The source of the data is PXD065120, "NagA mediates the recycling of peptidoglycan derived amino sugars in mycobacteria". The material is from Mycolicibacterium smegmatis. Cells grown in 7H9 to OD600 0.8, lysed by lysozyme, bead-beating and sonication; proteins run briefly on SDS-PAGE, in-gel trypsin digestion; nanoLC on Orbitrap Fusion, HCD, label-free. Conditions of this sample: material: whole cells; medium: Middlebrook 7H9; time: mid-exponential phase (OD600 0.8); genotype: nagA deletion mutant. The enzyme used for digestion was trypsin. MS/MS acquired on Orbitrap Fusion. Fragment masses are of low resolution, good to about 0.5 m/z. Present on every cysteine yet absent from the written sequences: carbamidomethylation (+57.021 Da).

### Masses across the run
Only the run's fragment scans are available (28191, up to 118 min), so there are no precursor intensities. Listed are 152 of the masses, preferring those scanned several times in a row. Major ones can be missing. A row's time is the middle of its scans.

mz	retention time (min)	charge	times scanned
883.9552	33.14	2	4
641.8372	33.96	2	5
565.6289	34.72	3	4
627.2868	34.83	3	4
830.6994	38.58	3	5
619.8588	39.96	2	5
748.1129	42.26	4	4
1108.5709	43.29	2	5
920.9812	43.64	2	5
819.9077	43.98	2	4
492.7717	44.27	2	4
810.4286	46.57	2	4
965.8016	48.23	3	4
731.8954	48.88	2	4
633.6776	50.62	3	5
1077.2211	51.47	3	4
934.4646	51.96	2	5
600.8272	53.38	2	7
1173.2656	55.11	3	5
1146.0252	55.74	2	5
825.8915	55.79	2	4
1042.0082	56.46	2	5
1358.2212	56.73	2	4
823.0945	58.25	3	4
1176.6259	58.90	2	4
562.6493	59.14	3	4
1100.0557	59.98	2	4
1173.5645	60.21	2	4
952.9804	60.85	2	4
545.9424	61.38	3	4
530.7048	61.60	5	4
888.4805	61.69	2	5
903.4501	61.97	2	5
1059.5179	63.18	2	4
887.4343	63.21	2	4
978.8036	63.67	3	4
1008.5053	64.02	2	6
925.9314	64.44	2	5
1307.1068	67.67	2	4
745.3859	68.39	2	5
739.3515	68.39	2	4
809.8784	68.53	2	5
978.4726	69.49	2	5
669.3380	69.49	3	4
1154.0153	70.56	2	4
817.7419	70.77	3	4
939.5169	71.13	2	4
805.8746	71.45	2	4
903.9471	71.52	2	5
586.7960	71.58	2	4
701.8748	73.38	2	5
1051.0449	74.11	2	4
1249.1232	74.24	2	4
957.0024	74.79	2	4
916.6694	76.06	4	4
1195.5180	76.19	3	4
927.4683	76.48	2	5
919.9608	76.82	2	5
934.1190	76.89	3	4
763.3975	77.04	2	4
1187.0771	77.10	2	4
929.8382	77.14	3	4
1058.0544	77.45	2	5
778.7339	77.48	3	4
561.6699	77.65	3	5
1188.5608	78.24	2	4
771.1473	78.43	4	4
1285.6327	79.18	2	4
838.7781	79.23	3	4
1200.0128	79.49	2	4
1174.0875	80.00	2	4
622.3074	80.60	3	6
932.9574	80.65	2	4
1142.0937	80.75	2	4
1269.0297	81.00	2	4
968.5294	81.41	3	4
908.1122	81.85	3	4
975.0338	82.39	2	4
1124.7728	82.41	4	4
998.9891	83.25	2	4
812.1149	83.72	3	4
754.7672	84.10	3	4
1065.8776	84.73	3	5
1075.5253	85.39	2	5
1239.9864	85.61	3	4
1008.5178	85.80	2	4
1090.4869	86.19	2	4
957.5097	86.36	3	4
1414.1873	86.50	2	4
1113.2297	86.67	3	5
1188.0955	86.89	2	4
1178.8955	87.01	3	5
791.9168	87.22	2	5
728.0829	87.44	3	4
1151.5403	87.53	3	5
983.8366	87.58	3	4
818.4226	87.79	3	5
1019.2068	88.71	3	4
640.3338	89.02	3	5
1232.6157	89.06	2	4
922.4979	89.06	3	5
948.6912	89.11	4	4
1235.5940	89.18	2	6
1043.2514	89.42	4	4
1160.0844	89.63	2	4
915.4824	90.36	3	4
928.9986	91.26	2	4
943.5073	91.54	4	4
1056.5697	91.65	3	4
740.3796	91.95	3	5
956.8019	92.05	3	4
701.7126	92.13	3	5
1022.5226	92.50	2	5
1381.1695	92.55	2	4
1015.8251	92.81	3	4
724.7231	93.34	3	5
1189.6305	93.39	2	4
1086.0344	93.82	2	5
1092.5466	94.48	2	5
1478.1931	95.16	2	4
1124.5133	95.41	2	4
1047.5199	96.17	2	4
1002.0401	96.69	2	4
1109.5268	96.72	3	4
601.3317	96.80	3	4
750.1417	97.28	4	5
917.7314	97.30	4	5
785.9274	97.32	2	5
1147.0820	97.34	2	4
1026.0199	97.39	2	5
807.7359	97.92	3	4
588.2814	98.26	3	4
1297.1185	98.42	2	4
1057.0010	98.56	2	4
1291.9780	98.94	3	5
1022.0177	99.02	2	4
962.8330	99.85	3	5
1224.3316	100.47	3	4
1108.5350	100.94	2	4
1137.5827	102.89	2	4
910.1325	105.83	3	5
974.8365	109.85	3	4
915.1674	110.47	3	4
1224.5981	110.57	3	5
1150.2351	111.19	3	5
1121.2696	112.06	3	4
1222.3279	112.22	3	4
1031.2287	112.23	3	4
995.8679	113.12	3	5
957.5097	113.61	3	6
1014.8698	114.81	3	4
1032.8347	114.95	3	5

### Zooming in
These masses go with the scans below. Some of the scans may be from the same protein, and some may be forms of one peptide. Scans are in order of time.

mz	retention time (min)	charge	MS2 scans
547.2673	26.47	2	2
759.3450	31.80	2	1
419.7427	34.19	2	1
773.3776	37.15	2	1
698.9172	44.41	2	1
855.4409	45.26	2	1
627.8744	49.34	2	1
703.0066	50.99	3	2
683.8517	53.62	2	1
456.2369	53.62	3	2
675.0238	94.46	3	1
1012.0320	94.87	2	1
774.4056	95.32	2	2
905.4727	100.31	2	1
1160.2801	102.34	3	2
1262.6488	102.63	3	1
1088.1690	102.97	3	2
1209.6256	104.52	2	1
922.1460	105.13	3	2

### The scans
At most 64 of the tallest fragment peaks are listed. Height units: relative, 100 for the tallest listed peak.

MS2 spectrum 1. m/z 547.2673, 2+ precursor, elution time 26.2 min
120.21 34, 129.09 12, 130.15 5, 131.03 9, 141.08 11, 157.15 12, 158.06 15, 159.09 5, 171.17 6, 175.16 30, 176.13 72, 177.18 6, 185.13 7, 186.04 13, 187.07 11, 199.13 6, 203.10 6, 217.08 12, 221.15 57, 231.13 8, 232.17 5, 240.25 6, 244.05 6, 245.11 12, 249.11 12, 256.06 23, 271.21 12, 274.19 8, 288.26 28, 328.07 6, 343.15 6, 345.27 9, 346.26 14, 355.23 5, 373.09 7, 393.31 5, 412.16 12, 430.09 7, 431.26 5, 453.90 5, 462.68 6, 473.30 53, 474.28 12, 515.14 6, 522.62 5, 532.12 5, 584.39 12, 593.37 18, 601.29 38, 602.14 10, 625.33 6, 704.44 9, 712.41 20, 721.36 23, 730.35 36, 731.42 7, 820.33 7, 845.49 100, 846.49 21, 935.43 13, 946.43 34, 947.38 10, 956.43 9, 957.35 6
Rank 1: FTDEQGQLR
Est. probability: 99%
Fragment assignments:
157.15	y1-H2O
158.06	y1-NH3
175.16	y1
221.15	a2
231.13	b2-H2O
249.11	b2
271.21	y2-NH3
288.26	y2
346.26	b3-H2O
473.30	y4
474.28	y4 isotope
584.39	y5-NH3
601.29	y5
602.14	y5 isotope
712.41	y6-H2O
730.35	y6
731.42	y6 isotope
845.49	y7
846.49	y7 isotope
946.43	y8
947.38	y8 isotope

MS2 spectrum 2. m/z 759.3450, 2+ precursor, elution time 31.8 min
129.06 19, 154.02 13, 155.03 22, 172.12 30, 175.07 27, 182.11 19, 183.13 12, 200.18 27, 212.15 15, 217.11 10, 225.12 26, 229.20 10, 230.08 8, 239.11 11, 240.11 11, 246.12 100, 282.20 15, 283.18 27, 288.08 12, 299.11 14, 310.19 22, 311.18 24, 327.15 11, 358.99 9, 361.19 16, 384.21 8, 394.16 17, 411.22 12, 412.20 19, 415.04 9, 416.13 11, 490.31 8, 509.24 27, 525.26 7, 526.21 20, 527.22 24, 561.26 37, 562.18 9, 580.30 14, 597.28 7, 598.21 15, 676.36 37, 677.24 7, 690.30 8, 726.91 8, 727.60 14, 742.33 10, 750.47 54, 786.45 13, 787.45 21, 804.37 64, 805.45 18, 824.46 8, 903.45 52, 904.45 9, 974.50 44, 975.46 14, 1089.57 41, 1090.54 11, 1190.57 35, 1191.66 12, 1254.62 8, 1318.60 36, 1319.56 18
Rank 1: QAGATDAVQDAEDAR
Est. probability: 99%
Fragment assignments:
172.12	a2
175.07	y1
182.11	b2-H2O
200.18	b2
229.20	a3 or y2-NH3
239.11	b3-H2O
240.11	b3-NH3
246.12	y2
310.19	b4-H2O
311.18	b4-NH3
361.19	y3
411.22	b5-H2O
412.20	b5-NH3
490.31	y4
526.21	b6-H2O
527.22	b6-NH3
561.26	y5
562.18	y5 isotope
597.28	b7-H2O
598.21	b7-NH3
676.36	y6
677.24	y6 isotope
750.47	precursor-H2O++
804.37	y7
805.45	y7 isotope
824.46	b9-H2O
903.45	y8
904.45	y8 isotope
974.50	y9
975.46	y9 isotope
1089.57	y10
1090.54	y10 isotope
1190.57	y11
1191.66	y11 isotope
1254.62	b13-H2O
1318.60	y13
1319.56	y13 isotope

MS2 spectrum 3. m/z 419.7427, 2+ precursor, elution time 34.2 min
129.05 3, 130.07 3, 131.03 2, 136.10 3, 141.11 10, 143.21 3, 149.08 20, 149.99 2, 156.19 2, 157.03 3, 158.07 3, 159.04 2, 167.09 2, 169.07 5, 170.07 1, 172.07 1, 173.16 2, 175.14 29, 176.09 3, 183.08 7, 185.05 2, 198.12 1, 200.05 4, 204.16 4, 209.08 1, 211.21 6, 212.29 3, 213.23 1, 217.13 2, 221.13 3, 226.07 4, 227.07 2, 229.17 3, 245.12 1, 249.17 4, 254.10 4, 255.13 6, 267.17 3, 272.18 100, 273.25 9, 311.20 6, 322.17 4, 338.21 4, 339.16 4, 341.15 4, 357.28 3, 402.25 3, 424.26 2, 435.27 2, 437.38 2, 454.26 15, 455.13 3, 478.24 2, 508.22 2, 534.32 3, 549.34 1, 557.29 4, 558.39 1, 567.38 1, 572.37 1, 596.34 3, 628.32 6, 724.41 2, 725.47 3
Rank 1: LPAGIDPR
Est. probability: 99%
Fragment assignments:
158.07	y1-NH3
175.14	y1
183.08	a2
211.21	b2
255.13	y2-NH3
272.18	y2
311.20	a4
339.16	b4
424.26	a5
557.29	y5
558.39	y5 isotope
628.32	y6
725.47	y7

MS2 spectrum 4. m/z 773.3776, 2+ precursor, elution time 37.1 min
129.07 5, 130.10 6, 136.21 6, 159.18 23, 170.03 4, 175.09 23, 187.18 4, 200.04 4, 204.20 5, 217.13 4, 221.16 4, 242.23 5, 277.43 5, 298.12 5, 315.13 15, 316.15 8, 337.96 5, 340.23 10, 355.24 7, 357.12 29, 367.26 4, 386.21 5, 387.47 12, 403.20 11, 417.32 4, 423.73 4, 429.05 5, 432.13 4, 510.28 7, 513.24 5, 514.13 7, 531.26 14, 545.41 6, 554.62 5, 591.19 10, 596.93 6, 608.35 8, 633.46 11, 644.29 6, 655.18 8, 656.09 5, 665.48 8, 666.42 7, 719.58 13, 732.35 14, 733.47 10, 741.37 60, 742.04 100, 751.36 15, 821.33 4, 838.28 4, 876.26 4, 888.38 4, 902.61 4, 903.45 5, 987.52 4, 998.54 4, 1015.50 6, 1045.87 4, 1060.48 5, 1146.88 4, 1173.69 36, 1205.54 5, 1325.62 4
Rank 1: SEWQIETPPM(+15.99)RR
Est. probability: 99%
Fragment assignments:
159.18	imm. W
175.09	y1
217.13	b2
387.47	y6++
403.20	b3
513.24	b4-H2O
514.13	b4-NH3
531.26	b4
644.29	b5
665.48	y10++
902.61	y7
998.54	y8-NH3
1015.50	y8

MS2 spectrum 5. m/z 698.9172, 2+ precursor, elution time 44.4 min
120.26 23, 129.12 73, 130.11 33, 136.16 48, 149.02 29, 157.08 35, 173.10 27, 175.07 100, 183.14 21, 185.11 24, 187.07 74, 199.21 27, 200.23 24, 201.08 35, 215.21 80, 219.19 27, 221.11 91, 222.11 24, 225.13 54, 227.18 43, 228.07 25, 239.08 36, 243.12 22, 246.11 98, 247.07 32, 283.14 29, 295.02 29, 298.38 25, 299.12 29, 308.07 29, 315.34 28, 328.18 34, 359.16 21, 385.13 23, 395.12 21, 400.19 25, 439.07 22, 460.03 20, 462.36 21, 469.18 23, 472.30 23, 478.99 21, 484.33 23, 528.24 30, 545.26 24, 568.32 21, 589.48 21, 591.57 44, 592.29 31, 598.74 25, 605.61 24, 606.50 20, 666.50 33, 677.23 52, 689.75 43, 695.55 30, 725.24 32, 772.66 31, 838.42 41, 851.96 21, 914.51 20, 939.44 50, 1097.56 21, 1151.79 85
Rank 1: TLIITINRPEAR
Est. probability: 99%
Fragment assignments:
157.08	y1-H2O
175.07	y1
187.07	a2
215.21	b2
246.11	y2
328.18	b3
472.30	y4
478.99	y8++
592.29	y10++
689.75	precursor-H2O++
1151.79	b10

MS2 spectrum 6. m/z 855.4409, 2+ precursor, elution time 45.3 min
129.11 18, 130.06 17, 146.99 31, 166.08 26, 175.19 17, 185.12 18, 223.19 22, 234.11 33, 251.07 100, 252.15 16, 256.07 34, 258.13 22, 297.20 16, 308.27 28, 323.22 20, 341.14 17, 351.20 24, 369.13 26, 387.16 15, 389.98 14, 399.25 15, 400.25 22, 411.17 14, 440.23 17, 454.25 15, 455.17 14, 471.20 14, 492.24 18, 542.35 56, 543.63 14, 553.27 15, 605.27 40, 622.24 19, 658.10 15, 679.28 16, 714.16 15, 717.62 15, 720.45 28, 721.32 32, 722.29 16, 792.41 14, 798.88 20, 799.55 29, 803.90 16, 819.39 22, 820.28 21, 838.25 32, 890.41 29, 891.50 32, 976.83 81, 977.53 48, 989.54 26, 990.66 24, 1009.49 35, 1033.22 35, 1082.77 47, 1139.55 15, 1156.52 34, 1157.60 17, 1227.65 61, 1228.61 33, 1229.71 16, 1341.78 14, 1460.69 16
Rank 1: LHGADQVVAVDLSEEK
Est. probability: 99%
Fragment assignments:
129.11	y1-H2O
146.99	y1
223.19	a2
251.07	b2
258.13	y2-H2O
308.27	b3
351.20	a4
387.16	y3-H2O
492.24	y4
553.27	b11++
605.27	y5
622.24	b6
720.45	y6
721.32	b7
722.29	b7 isotope
792.41	a8
798.88	y15++
819.39	y7
890.41	y8
891.50	b9
989.54	y9

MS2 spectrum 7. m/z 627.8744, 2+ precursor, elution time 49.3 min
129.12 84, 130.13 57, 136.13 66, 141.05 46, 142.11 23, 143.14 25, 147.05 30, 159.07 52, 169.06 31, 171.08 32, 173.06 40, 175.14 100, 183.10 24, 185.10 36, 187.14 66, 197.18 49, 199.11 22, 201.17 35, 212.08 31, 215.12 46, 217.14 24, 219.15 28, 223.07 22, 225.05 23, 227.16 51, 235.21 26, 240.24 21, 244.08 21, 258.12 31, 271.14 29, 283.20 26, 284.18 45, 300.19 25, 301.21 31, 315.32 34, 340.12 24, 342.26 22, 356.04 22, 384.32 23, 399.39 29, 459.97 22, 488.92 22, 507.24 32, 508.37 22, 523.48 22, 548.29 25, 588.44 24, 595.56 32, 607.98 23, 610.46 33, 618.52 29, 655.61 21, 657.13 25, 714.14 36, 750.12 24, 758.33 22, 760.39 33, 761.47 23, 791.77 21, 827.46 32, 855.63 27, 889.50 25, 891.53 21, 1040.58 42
Rank 1: ITANGPLAVAVTK
Est. probability: 85%
Also possible: anything else (prob. 15%)
Fragment assignments:
129.12	y1-H2O
147.05	y1
187.14	a2
197.18	b2-H2O
215.12	b2
258.12	a3
588.44	y6
855.63	y9
891.53	b10-NH3
1040.58	y11

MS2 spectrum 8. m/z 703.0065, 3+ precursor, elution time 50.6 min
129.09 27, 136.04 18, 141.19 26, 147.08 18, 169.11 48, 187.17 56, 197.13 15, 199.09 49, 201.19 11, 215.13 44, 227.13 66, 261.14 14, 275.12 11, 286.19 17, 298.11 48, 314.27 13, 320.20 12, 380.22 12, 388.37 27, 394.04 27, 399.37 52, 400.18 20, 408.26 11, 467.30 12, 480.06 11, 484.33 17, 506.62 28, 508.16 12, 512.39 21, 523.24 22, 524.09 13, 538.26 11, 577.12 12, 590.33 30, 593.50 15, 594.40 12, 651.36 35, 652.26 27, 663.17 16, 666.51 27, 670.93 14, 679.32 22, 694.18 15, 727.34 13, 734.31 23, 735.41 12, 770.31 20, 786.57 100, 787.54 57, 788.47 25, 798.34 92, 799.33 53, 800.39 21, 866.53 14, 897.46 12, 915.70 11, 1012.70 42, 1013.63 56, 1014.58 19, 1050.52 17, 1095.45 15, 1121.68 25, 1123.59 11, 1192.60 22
Rank 1: ADDSTLVLTDDYASTRHAR
Est. probability: 50%
Also possible: anything else (prob. 50%)
Fragment assignments:
136.04	imm. Y
169.11	b2-H2O
187.17	b2
727.34	y6
734.31	b14++
798.34	y7
799.33	y7 isotope

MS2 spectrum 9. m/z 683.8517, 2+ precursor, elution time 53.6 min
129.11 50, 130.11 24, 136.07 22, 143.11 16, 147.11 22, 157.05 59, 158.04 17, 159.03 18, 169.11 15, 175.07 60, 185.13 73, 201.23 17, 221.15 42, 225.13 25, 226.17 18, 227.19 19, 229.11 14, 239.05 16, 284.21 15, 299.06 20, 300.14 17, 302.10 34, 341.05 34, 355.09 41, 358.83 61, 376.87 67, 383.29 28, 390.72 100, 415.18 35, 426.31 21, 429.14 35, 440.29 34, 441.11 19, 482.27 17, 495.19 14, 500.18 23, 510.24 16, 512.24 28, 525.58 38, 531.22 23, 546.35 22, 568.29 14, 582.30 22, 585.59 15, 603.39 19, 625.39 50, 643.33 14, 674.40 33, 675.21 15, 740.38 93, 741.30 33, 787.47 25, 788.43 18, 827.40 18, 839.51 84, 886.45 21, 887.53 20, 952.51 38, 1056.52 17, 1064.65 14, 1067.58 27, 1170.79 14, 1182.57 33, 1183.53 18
Rank 1: LADDLVDLEHAR
Est. probability: 99%
Fragment assignments:
157.05	a2 or y1-H2O
175.07	y1
185.13	b2
229.11	y2-NH3
300.14	b3
383.29	y3
415.18	b4
495.19	y4-NH3
500.18	a5
510.24	b5-H2O
512.24	y4
625.39	y5
674.40	precursor-H2O++
740.38	y6
741.30	y6 isotope
839.51	y7
952.51	y8
1067.58	y9
1182.57	y10
1183.53	y10 isotope

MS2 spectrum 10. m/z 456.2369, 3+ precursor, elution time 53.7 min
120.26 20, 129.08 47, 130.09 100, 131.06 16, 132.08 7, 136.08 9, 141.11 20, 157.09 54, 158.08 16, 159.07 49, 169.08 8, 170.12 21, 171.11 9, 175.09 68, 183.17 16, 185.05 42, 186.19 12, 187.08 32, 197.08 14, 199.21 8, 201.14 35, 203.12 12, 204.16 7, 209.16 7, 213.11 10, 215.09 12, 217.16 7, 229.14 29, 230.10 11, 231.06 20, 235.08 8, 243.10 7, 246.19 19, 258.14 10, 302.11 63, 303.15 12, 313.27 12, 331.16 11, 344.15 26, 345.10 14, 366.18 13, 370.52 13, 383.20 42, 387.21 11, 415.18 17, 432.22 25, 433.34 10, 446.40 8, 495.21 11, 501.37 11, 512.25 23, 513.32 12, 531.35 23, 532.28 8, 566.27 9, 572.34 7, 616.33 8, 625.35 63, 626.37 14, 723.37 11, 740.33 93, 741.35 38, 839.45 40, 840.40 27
Same neutral mass as scan 9, at another charge and at about the same time. The peaks in common include that scan's b2, b4, y1, y3, y4, y5, y6 and y7.
Rank 1: LADDLVDLEHAR
Est. probability: 99%
Fragment assignments:
157.09	a2 or y1-H2O
175.09	y1
185.05	b2
229.14	y2-NH3
246.19	y2
313.27	y5++
366.18	y3-NH3
383.20	y3
387.21	a4
415.18	b4
495.21	y4-NH3
512.25	y4
625.35	y5
626.37	y5 isotope
723.37	y6-NH3
740.33	y6
741.35	y6 isotope
839.45	y7
840.40	y7 isotope

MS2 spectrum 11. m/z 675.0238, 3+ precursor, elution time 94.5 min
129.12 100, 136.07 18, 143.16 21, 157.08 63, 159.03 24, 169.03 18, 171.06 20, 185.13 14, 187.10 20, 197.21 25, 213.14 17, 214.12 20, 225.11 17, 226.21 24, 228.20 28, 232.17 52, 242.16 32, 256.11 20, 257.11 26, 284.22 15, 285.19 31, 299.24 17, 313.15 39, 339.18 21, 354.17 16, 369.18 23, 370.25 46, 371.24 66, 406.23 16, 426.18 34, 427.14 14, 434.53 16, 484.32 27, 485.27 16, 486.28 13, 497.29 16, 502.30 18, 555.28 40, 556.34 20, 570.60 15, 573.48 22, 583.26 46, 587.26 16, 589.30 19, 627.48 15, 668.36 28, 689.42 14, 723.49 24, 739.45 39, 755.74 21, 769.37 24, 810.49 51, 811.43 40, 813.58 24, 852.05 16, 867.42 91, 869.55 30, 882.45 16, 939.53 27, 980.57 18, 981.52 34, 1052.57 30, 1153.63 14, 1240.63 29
Rank 1: GVAGIDGTISTAIGAALAHDGR
Est. probability: 99%
Fragment assignments:
129.12	a2
157.08	b2
214.12	y2-H2O
228.20	b3
232.17	y2
285.19	b4
370.25	y7++ or a5
434.53	y9++
484.32	y4
555.28	y5
668.36	y6
739.45	y7
810.49	y8
813.58	y17++
867.42	y9
980.57	y10

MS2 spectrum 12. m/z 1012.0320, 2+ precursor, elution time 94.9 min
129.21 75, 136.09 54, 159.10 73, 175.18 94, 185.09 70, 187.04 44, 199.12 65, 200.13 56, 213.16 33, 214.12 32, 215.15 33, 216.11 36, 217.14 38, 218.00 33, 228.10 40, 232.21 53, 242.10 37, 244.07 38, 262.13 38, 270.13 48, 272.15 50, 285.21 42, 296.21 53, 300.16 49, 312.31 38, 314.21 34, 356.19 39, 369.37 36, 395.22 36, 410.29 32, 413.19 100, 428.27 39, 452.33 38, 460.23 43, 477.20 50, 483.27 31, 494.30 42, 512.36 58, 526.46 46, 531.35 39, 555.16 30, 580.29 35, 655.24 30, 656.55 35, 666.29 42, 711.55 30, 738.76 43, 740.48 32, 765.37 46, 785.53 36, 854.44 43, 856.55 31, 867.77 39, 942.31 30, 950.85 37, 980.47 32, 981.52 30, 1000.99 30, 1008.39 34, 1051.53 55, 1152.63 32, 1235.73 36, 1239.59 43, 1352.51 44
The same neutral mass as scan 11, at another charge and at about the same time. Shared peaks include scan 11's b3, b4, y2, y5 and y10.
Rank 1: GVAGIDGTISTAIGAALAHDGR
Est. probability: 99%
Fragment assignments:
129.21	a2
175.18	y1
228.10	b3
232.21	y2
285.21	b4
526.46	y11++
555.16	y5
980.47	y10
1051.53	y11
1152.63	y12
1239.59	y13
1352.51	y14

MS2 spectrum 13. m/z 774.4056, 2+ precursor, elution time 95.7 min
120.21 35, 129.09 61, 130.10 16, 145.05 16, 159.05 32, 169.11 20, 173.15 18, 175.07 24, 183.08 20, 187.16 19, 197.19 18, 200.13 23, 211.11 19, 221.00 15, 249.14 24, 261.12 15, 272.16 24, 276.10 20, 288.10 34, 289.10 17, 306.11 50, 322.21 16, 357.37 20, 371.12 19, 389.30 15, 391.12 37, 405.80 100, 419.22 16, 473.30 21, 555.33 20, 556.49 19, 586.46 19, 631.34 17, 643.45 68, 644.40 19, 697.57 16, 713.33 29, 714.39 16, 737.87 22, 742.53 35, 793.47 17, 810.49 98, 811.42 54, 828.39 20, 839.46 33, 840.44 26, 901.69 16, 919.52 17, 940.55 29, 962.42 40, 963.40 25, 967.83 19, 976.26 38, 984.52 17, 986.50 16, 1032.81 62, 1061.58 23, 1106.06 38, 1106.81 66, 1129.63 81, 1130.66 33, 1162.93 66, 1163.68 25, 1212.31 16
Rank 1: TM(+15.99)GLPILYPWANR
Est. probability: 99%
Fragment assignments:
159.05	imm. W
175.07	y1
221.00	a2
249.14	b2
272.16	y2-NH3
288.10	b3-H2O
306.11	b3
419.22	b4
643.45	y5
644.40	y5 isotope
742.53	b7
919.52	y7
984.52	b9-H2O
1032.81	y8
1129.63	y9
1130.66	y9 isotope

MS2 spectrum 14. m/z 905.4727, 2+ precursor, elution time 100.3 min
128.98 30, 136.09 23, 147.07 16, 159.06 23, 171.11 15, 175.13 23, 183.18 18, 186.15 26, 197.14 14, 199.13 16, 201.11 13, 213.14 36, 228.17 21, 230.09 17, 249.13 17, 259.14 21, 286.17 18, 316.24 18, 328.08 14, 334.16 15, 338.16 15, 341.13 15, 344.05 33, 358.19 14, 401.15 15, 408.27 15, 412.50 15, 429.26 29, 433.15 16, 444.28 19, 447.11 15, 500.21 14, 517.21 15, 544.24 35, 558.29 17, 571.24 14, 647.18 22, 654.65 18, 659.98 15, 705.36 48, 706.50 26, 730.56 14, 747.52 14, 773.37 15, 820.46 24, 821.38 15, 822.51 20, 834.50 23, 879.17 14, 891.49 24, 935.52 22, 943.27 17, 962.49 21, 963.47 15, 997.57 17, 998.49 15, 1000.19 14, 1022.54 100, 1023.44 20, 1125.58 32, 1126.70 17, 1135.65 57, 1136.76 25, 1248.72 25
Rank 1: EFGLDLISTSPNVVYR
Est. probability: 99%
Fragment assignments:
136.09	imm. Y
175.13	y1
249.13	a2
259.14	b2-H2O
316.24	b3-H2O
334.16	b3
338.16	y2
429.26	b4-H2O
447.11	b4
544.24	b5-H2O
747.52	y6
834.50	y7
935.52	y8
1022.54	y9
1023.44	y9 isotope
1135.65	y10
1136.76	y10 isotope
1248.72	y11

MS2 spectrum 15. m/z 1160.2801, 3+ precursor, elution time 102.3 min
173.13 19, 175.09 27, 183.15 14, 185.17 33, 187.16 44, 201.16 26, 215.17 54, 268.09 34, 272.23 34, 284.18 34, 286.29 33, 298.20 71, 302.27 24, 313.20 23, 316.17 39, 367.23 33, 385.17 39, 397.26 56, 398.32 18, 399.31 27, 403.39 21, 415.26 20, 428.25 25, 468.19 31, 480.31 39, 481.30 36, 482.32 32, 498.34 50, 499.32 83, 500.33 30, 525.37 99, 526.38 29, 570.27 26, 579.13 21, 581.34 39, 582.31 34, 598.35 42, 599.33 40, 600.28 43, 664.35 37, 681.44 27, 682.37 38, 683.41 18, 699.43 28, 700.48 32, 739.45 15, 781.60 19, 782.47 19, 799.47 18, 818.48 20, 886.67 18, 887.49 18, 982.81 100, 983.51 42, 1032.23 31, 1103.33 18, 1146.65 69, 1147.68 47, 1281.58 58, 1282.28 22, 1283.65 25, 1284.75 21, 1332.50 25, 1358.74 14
Rank 1: TLTVTTTVTPSTAAAVPLSYGYHPYFTIPGVPR
Est. probability: 90%
Fragment assignments:
175.09	y1
187.16	a2
215.17	b2
272.23	y2
298.20	b3-H2O
316.17	b3
397.26	b4-H2O
398.32	b4-H2O isotope
415.26	b4
428.25	y4
498.34	b5-H2O
525.37	y5
526.38	y5 isotope
739.45	y7
799.47	b8-H2O
886.67	y8
982.81	y17++
1032.23	y18++
1103.33	y20++
1146.65	y10
1147.68	y10 isotope
1281.58	y24++
1283.65	y11
1284.75	y11 isotope

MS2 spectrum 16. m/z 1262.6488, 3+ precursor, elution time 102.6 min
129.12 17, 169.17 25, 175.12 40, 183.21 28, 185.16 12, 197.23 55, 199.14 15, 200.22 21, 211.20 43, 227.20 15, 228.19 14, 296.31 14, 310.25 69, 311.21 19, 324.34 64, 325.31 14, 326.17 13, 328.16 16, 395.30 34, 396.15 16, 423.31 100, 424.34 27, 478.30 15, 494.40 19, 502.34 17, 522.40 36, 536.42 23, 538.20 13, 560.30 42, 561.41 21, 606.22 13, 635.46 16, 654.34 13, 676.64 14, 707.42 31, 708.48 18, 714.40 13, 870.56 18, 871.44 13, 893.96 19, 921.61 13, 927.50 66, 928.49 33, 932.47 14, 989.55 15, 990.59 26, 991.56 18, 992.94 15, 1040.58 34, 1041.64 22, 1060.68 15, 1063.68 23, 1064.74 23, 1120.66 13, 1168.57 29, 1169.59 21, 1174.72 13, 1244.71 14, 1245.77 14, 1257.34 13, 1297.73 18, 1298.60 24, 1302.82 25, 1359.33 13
Rank 1: VPLIVLSANRPYEM(+15.99)LGTGANQTFEQLGYFGTQVR
Est. probability: 90%
Fragment assignments:
169.17	a2
175.12	y1
197.23	b2
310.25	b3
395.30	a4
423.31	b4
424.34	b4 isotope
494.40	a5
522.40	b5
560.30	y5
561.41	y5 isotope
635.46	b6
707.42	y6
708.48	y6 isotope
870.56	y7
871.44	y7 isotope
927.50	y8
928.49	y8 isotope
1040.58	y9
1041.64	y9 isotope
1063.68	b10
1168.57	y10
1169.59	y10 isotope
1297.73	y11

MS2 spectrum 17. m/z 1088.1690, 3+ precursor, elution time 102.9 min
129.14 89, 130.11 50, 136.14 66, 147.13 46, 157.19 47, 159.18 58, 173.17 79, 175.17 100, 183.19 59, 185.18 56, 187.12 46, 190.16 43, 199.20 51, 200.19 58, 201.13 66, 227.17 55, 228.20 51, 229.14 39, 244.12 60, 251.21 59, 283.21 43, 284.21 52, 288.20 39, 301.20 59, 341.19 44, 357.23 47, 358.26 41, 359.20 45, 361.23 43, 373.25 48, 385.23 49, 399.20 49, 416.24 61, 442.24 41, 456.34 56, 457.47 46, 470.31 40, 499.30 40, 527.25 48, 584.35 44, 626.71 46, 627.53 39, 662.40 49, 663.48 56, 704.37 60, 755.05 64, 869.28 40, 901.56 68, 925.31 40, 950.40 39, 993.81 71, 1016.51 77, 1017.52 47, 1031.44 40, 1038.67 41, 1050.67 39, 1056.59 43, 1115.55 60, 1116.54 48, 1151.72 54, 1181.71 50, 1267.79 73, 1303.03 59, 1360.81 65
Rank 1: DGQDGADAGDYVLHLIDTPGHVDFTYEVSR
Est. probability: 90%
Fragment assignments:
136.14	imm. Y
157.19	y1-H2O
173.17	b2
175.17	y1
283.21	b3-H2O
301.20	b3
361.23	y3
416.24	b4
901.56	y7
925.31	y16++ or b26+++
993.81	y17++
1016.51	y8
1017.52	y8 isotope
1115.55	y9
1116.54	y9 isotope
1303.03	y23++

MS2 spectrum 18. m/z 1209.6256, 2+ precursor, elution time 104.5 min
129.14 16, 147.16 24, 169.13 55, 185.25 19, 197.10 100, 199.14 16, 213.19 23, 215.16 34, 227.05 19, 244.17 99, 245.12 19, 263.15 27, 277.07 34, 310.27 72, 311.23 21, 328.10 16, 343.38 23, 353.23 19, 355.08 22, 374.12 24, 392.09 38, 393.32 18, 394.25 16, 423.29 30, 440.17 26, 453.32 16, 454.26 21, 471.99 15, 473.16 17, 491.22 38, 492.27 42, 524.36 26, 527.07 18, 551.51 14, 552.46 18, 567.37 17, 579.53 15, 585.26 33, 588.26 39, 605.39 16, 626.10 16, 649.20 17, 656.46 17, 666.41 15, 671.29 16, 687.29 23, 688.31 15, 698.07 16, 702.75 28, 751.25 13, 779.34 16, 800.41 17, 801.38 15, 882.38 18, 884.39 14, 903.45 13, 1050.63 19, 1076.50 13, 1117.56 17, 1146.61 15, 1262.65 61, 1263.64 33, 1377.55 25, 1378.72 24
Rank 1: VDFEPVILQDPDSALTATYVPK
Est. probability: 99%
Fragment assignments:
129.14	y1-H2O
147.16	y1
197.10	b2-H2O
215.16	b2
227.05	y2-NH3
244.17	y2
343.38	y3
473.16	b4-H2O
491.22	b4
588.26	b5
687.29	b6
779.34	y7
800.41	b7
1050.63	y10
1262.65	y12
1263.64	y12 isotope
1377.55	y13
1378.72	y13 isotope

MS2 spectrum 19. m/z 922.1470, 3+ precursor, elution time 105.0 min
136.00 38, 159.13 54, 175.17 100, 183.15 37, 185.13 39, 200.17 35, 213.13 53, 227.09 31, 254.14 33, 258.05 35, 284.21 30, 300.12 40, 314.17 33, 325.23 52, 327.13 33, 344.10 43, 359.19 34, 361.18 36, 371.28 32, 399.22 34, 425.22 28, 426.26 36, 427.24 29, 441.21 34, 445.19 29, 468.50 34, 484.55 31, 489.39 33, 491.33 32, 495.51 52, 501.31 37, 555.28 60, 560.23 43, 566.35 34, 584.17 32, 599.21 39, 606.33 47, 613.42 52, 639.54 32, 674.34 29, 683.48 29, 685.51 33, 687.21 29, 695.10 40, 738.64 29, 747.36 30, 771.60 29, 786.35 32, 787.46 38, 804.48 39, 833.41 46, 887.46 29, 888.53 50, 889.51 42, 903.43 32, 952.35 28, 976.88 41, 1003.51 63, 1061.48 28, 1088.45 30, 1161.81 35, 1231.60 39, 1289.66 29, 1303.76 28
Rank 1: AAISLGLAPDLTGPNAADLDTLNAQWR
Est. probability: 90%
Fragment assignments:
159.13	imm. W
175.17	y1
325.23	b4-H2O
361.18	y2
445.19	y7++
489.39	y3
560.23	y4
639.54	b14++
674.34	y5
687.21	y12++ or b15-H2O++
787.46	y6
888.53	y7
1003.51	y8
1061.48	y20-NH3++ or y20-H2O++
1231.60	y10

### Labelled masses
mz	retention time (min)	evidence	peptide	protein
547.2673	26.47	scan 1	FTDEQGQLR	Acyl-CoA dehydrogenase (A0R6K9)
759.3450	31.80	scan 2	QAGATDAVQDAEDAR	Oxidoreductase, zinc-binding dehydrogenase family protein (A0QWX1)
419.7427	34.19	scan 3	LPAGIDPR	Oxidoreductase, zinc-binding dehydrogenase family protein (A0QWX1)
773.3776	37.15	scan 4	SEWQIETPPM(+15.99)RR	Aldose 1-epimerase subfamily protein (A0QQD7)
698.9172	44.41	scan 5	TLIITINRPEAR	Carnitinyl-CoA dehydratase (A0QUJ1)
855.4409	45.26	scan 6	LHGADQVVAVDLSEEK	Oxidoreductase, zinc-binding dehydrogenase family protein (A0QWX1)
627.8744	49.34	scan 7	ITANGPLAVAVTK	Carnitinyl-CoA dehydratase (A0QUJ1)
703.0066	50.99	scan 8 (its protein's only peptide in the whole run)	ADDSTLVLTDDYASTRHAR (only a guess)	fhaB, if the peptide is right (rests on one peptide)
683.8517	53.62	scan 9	LADDLVDLEHAR	Acyl-CoA dehydrogenase (A0R6K9)
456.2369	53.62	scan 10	LADDLVDLEHAR	Acyl-CoA dehydrogenase (A0R6K9)
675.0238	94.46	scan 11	GVAGIDGTISTAIGAALAHDGR	menD
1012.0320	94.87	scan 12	GVAGIDGTISTAIGAALAHDGR	menD
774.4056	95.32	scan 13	TM(+15.99)GLPILYPWANR	Aldose 1-epimerase subfamily protein (A0QQD7)
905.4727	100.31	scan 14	EFGLDLISTSPNVVYR	lepA
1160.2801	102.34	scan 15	TLTVTTTVTPSTAAAVPLSYGYHPYFTIPGVPR	Aldose 1-epimerase subfamily protein (A0QQD7)
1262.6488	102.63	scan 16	VPLIVLSANRPYEM(+15.99)LGTGANQTFEQLGYFGTQVR	menD
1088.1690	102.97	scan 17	DGQDGADAGDYVLHLIDTPGHVDFTYEVSR	lepA
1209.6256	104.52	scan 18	VDFEPVILQDPDSALTATYVPK	Aldose 1-epimerase subfamily protein (A0QQD7)
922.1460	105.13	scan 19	AAISLGLAPDLTGPNAADLDTLNAQWR	menD

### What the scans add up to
- Scans 1, 9 and 10: 2 peptides of Acyl-CoA dehydrogenase (MSMEG_6585, A0R6K9). These scans cover residues 42-50 and 308-319 of its 423 residues.
- Scans 2, 3 and 6: 3 peptides of Oxidoreductase, zinc-binding dehydrogenase family protein (MSMEG_3094, A0QWX1). These scans cover residues 150-157, 201-216 and 222-236 of its 363 residues.
- Scans 4, 13, 15 and 18: 4 peptides of Aldose 1-epimerase subfamily protein (MSMEG_0717, A0QQD7). These scans cover residues 2-23, 54-66 and 149-193 of its 300 residues.
- Scans 5 and 7: 2 peptides of Carnitinyl-CoA dehydratase (MSMEG_2227, A0QUJ1). These scans cover residues 14-25 and 193-205 of its 254 residues.
- Scans 11, 12, 16 and 19: 3 peptides of 2-succinyl-5-enolpyruvyl-6-hydroxy-3-cyclohexene-1-carboxylate synthase (menD, A0QRG5). These scans cover residues 98-158 and 404-425 of its 546 residues.
- Scans 14 and 17: 2 peptides of Elongation factor 4 (lepA, I7G5I5). These scans cover residues 116-145 and 413-428 of its 658 residues.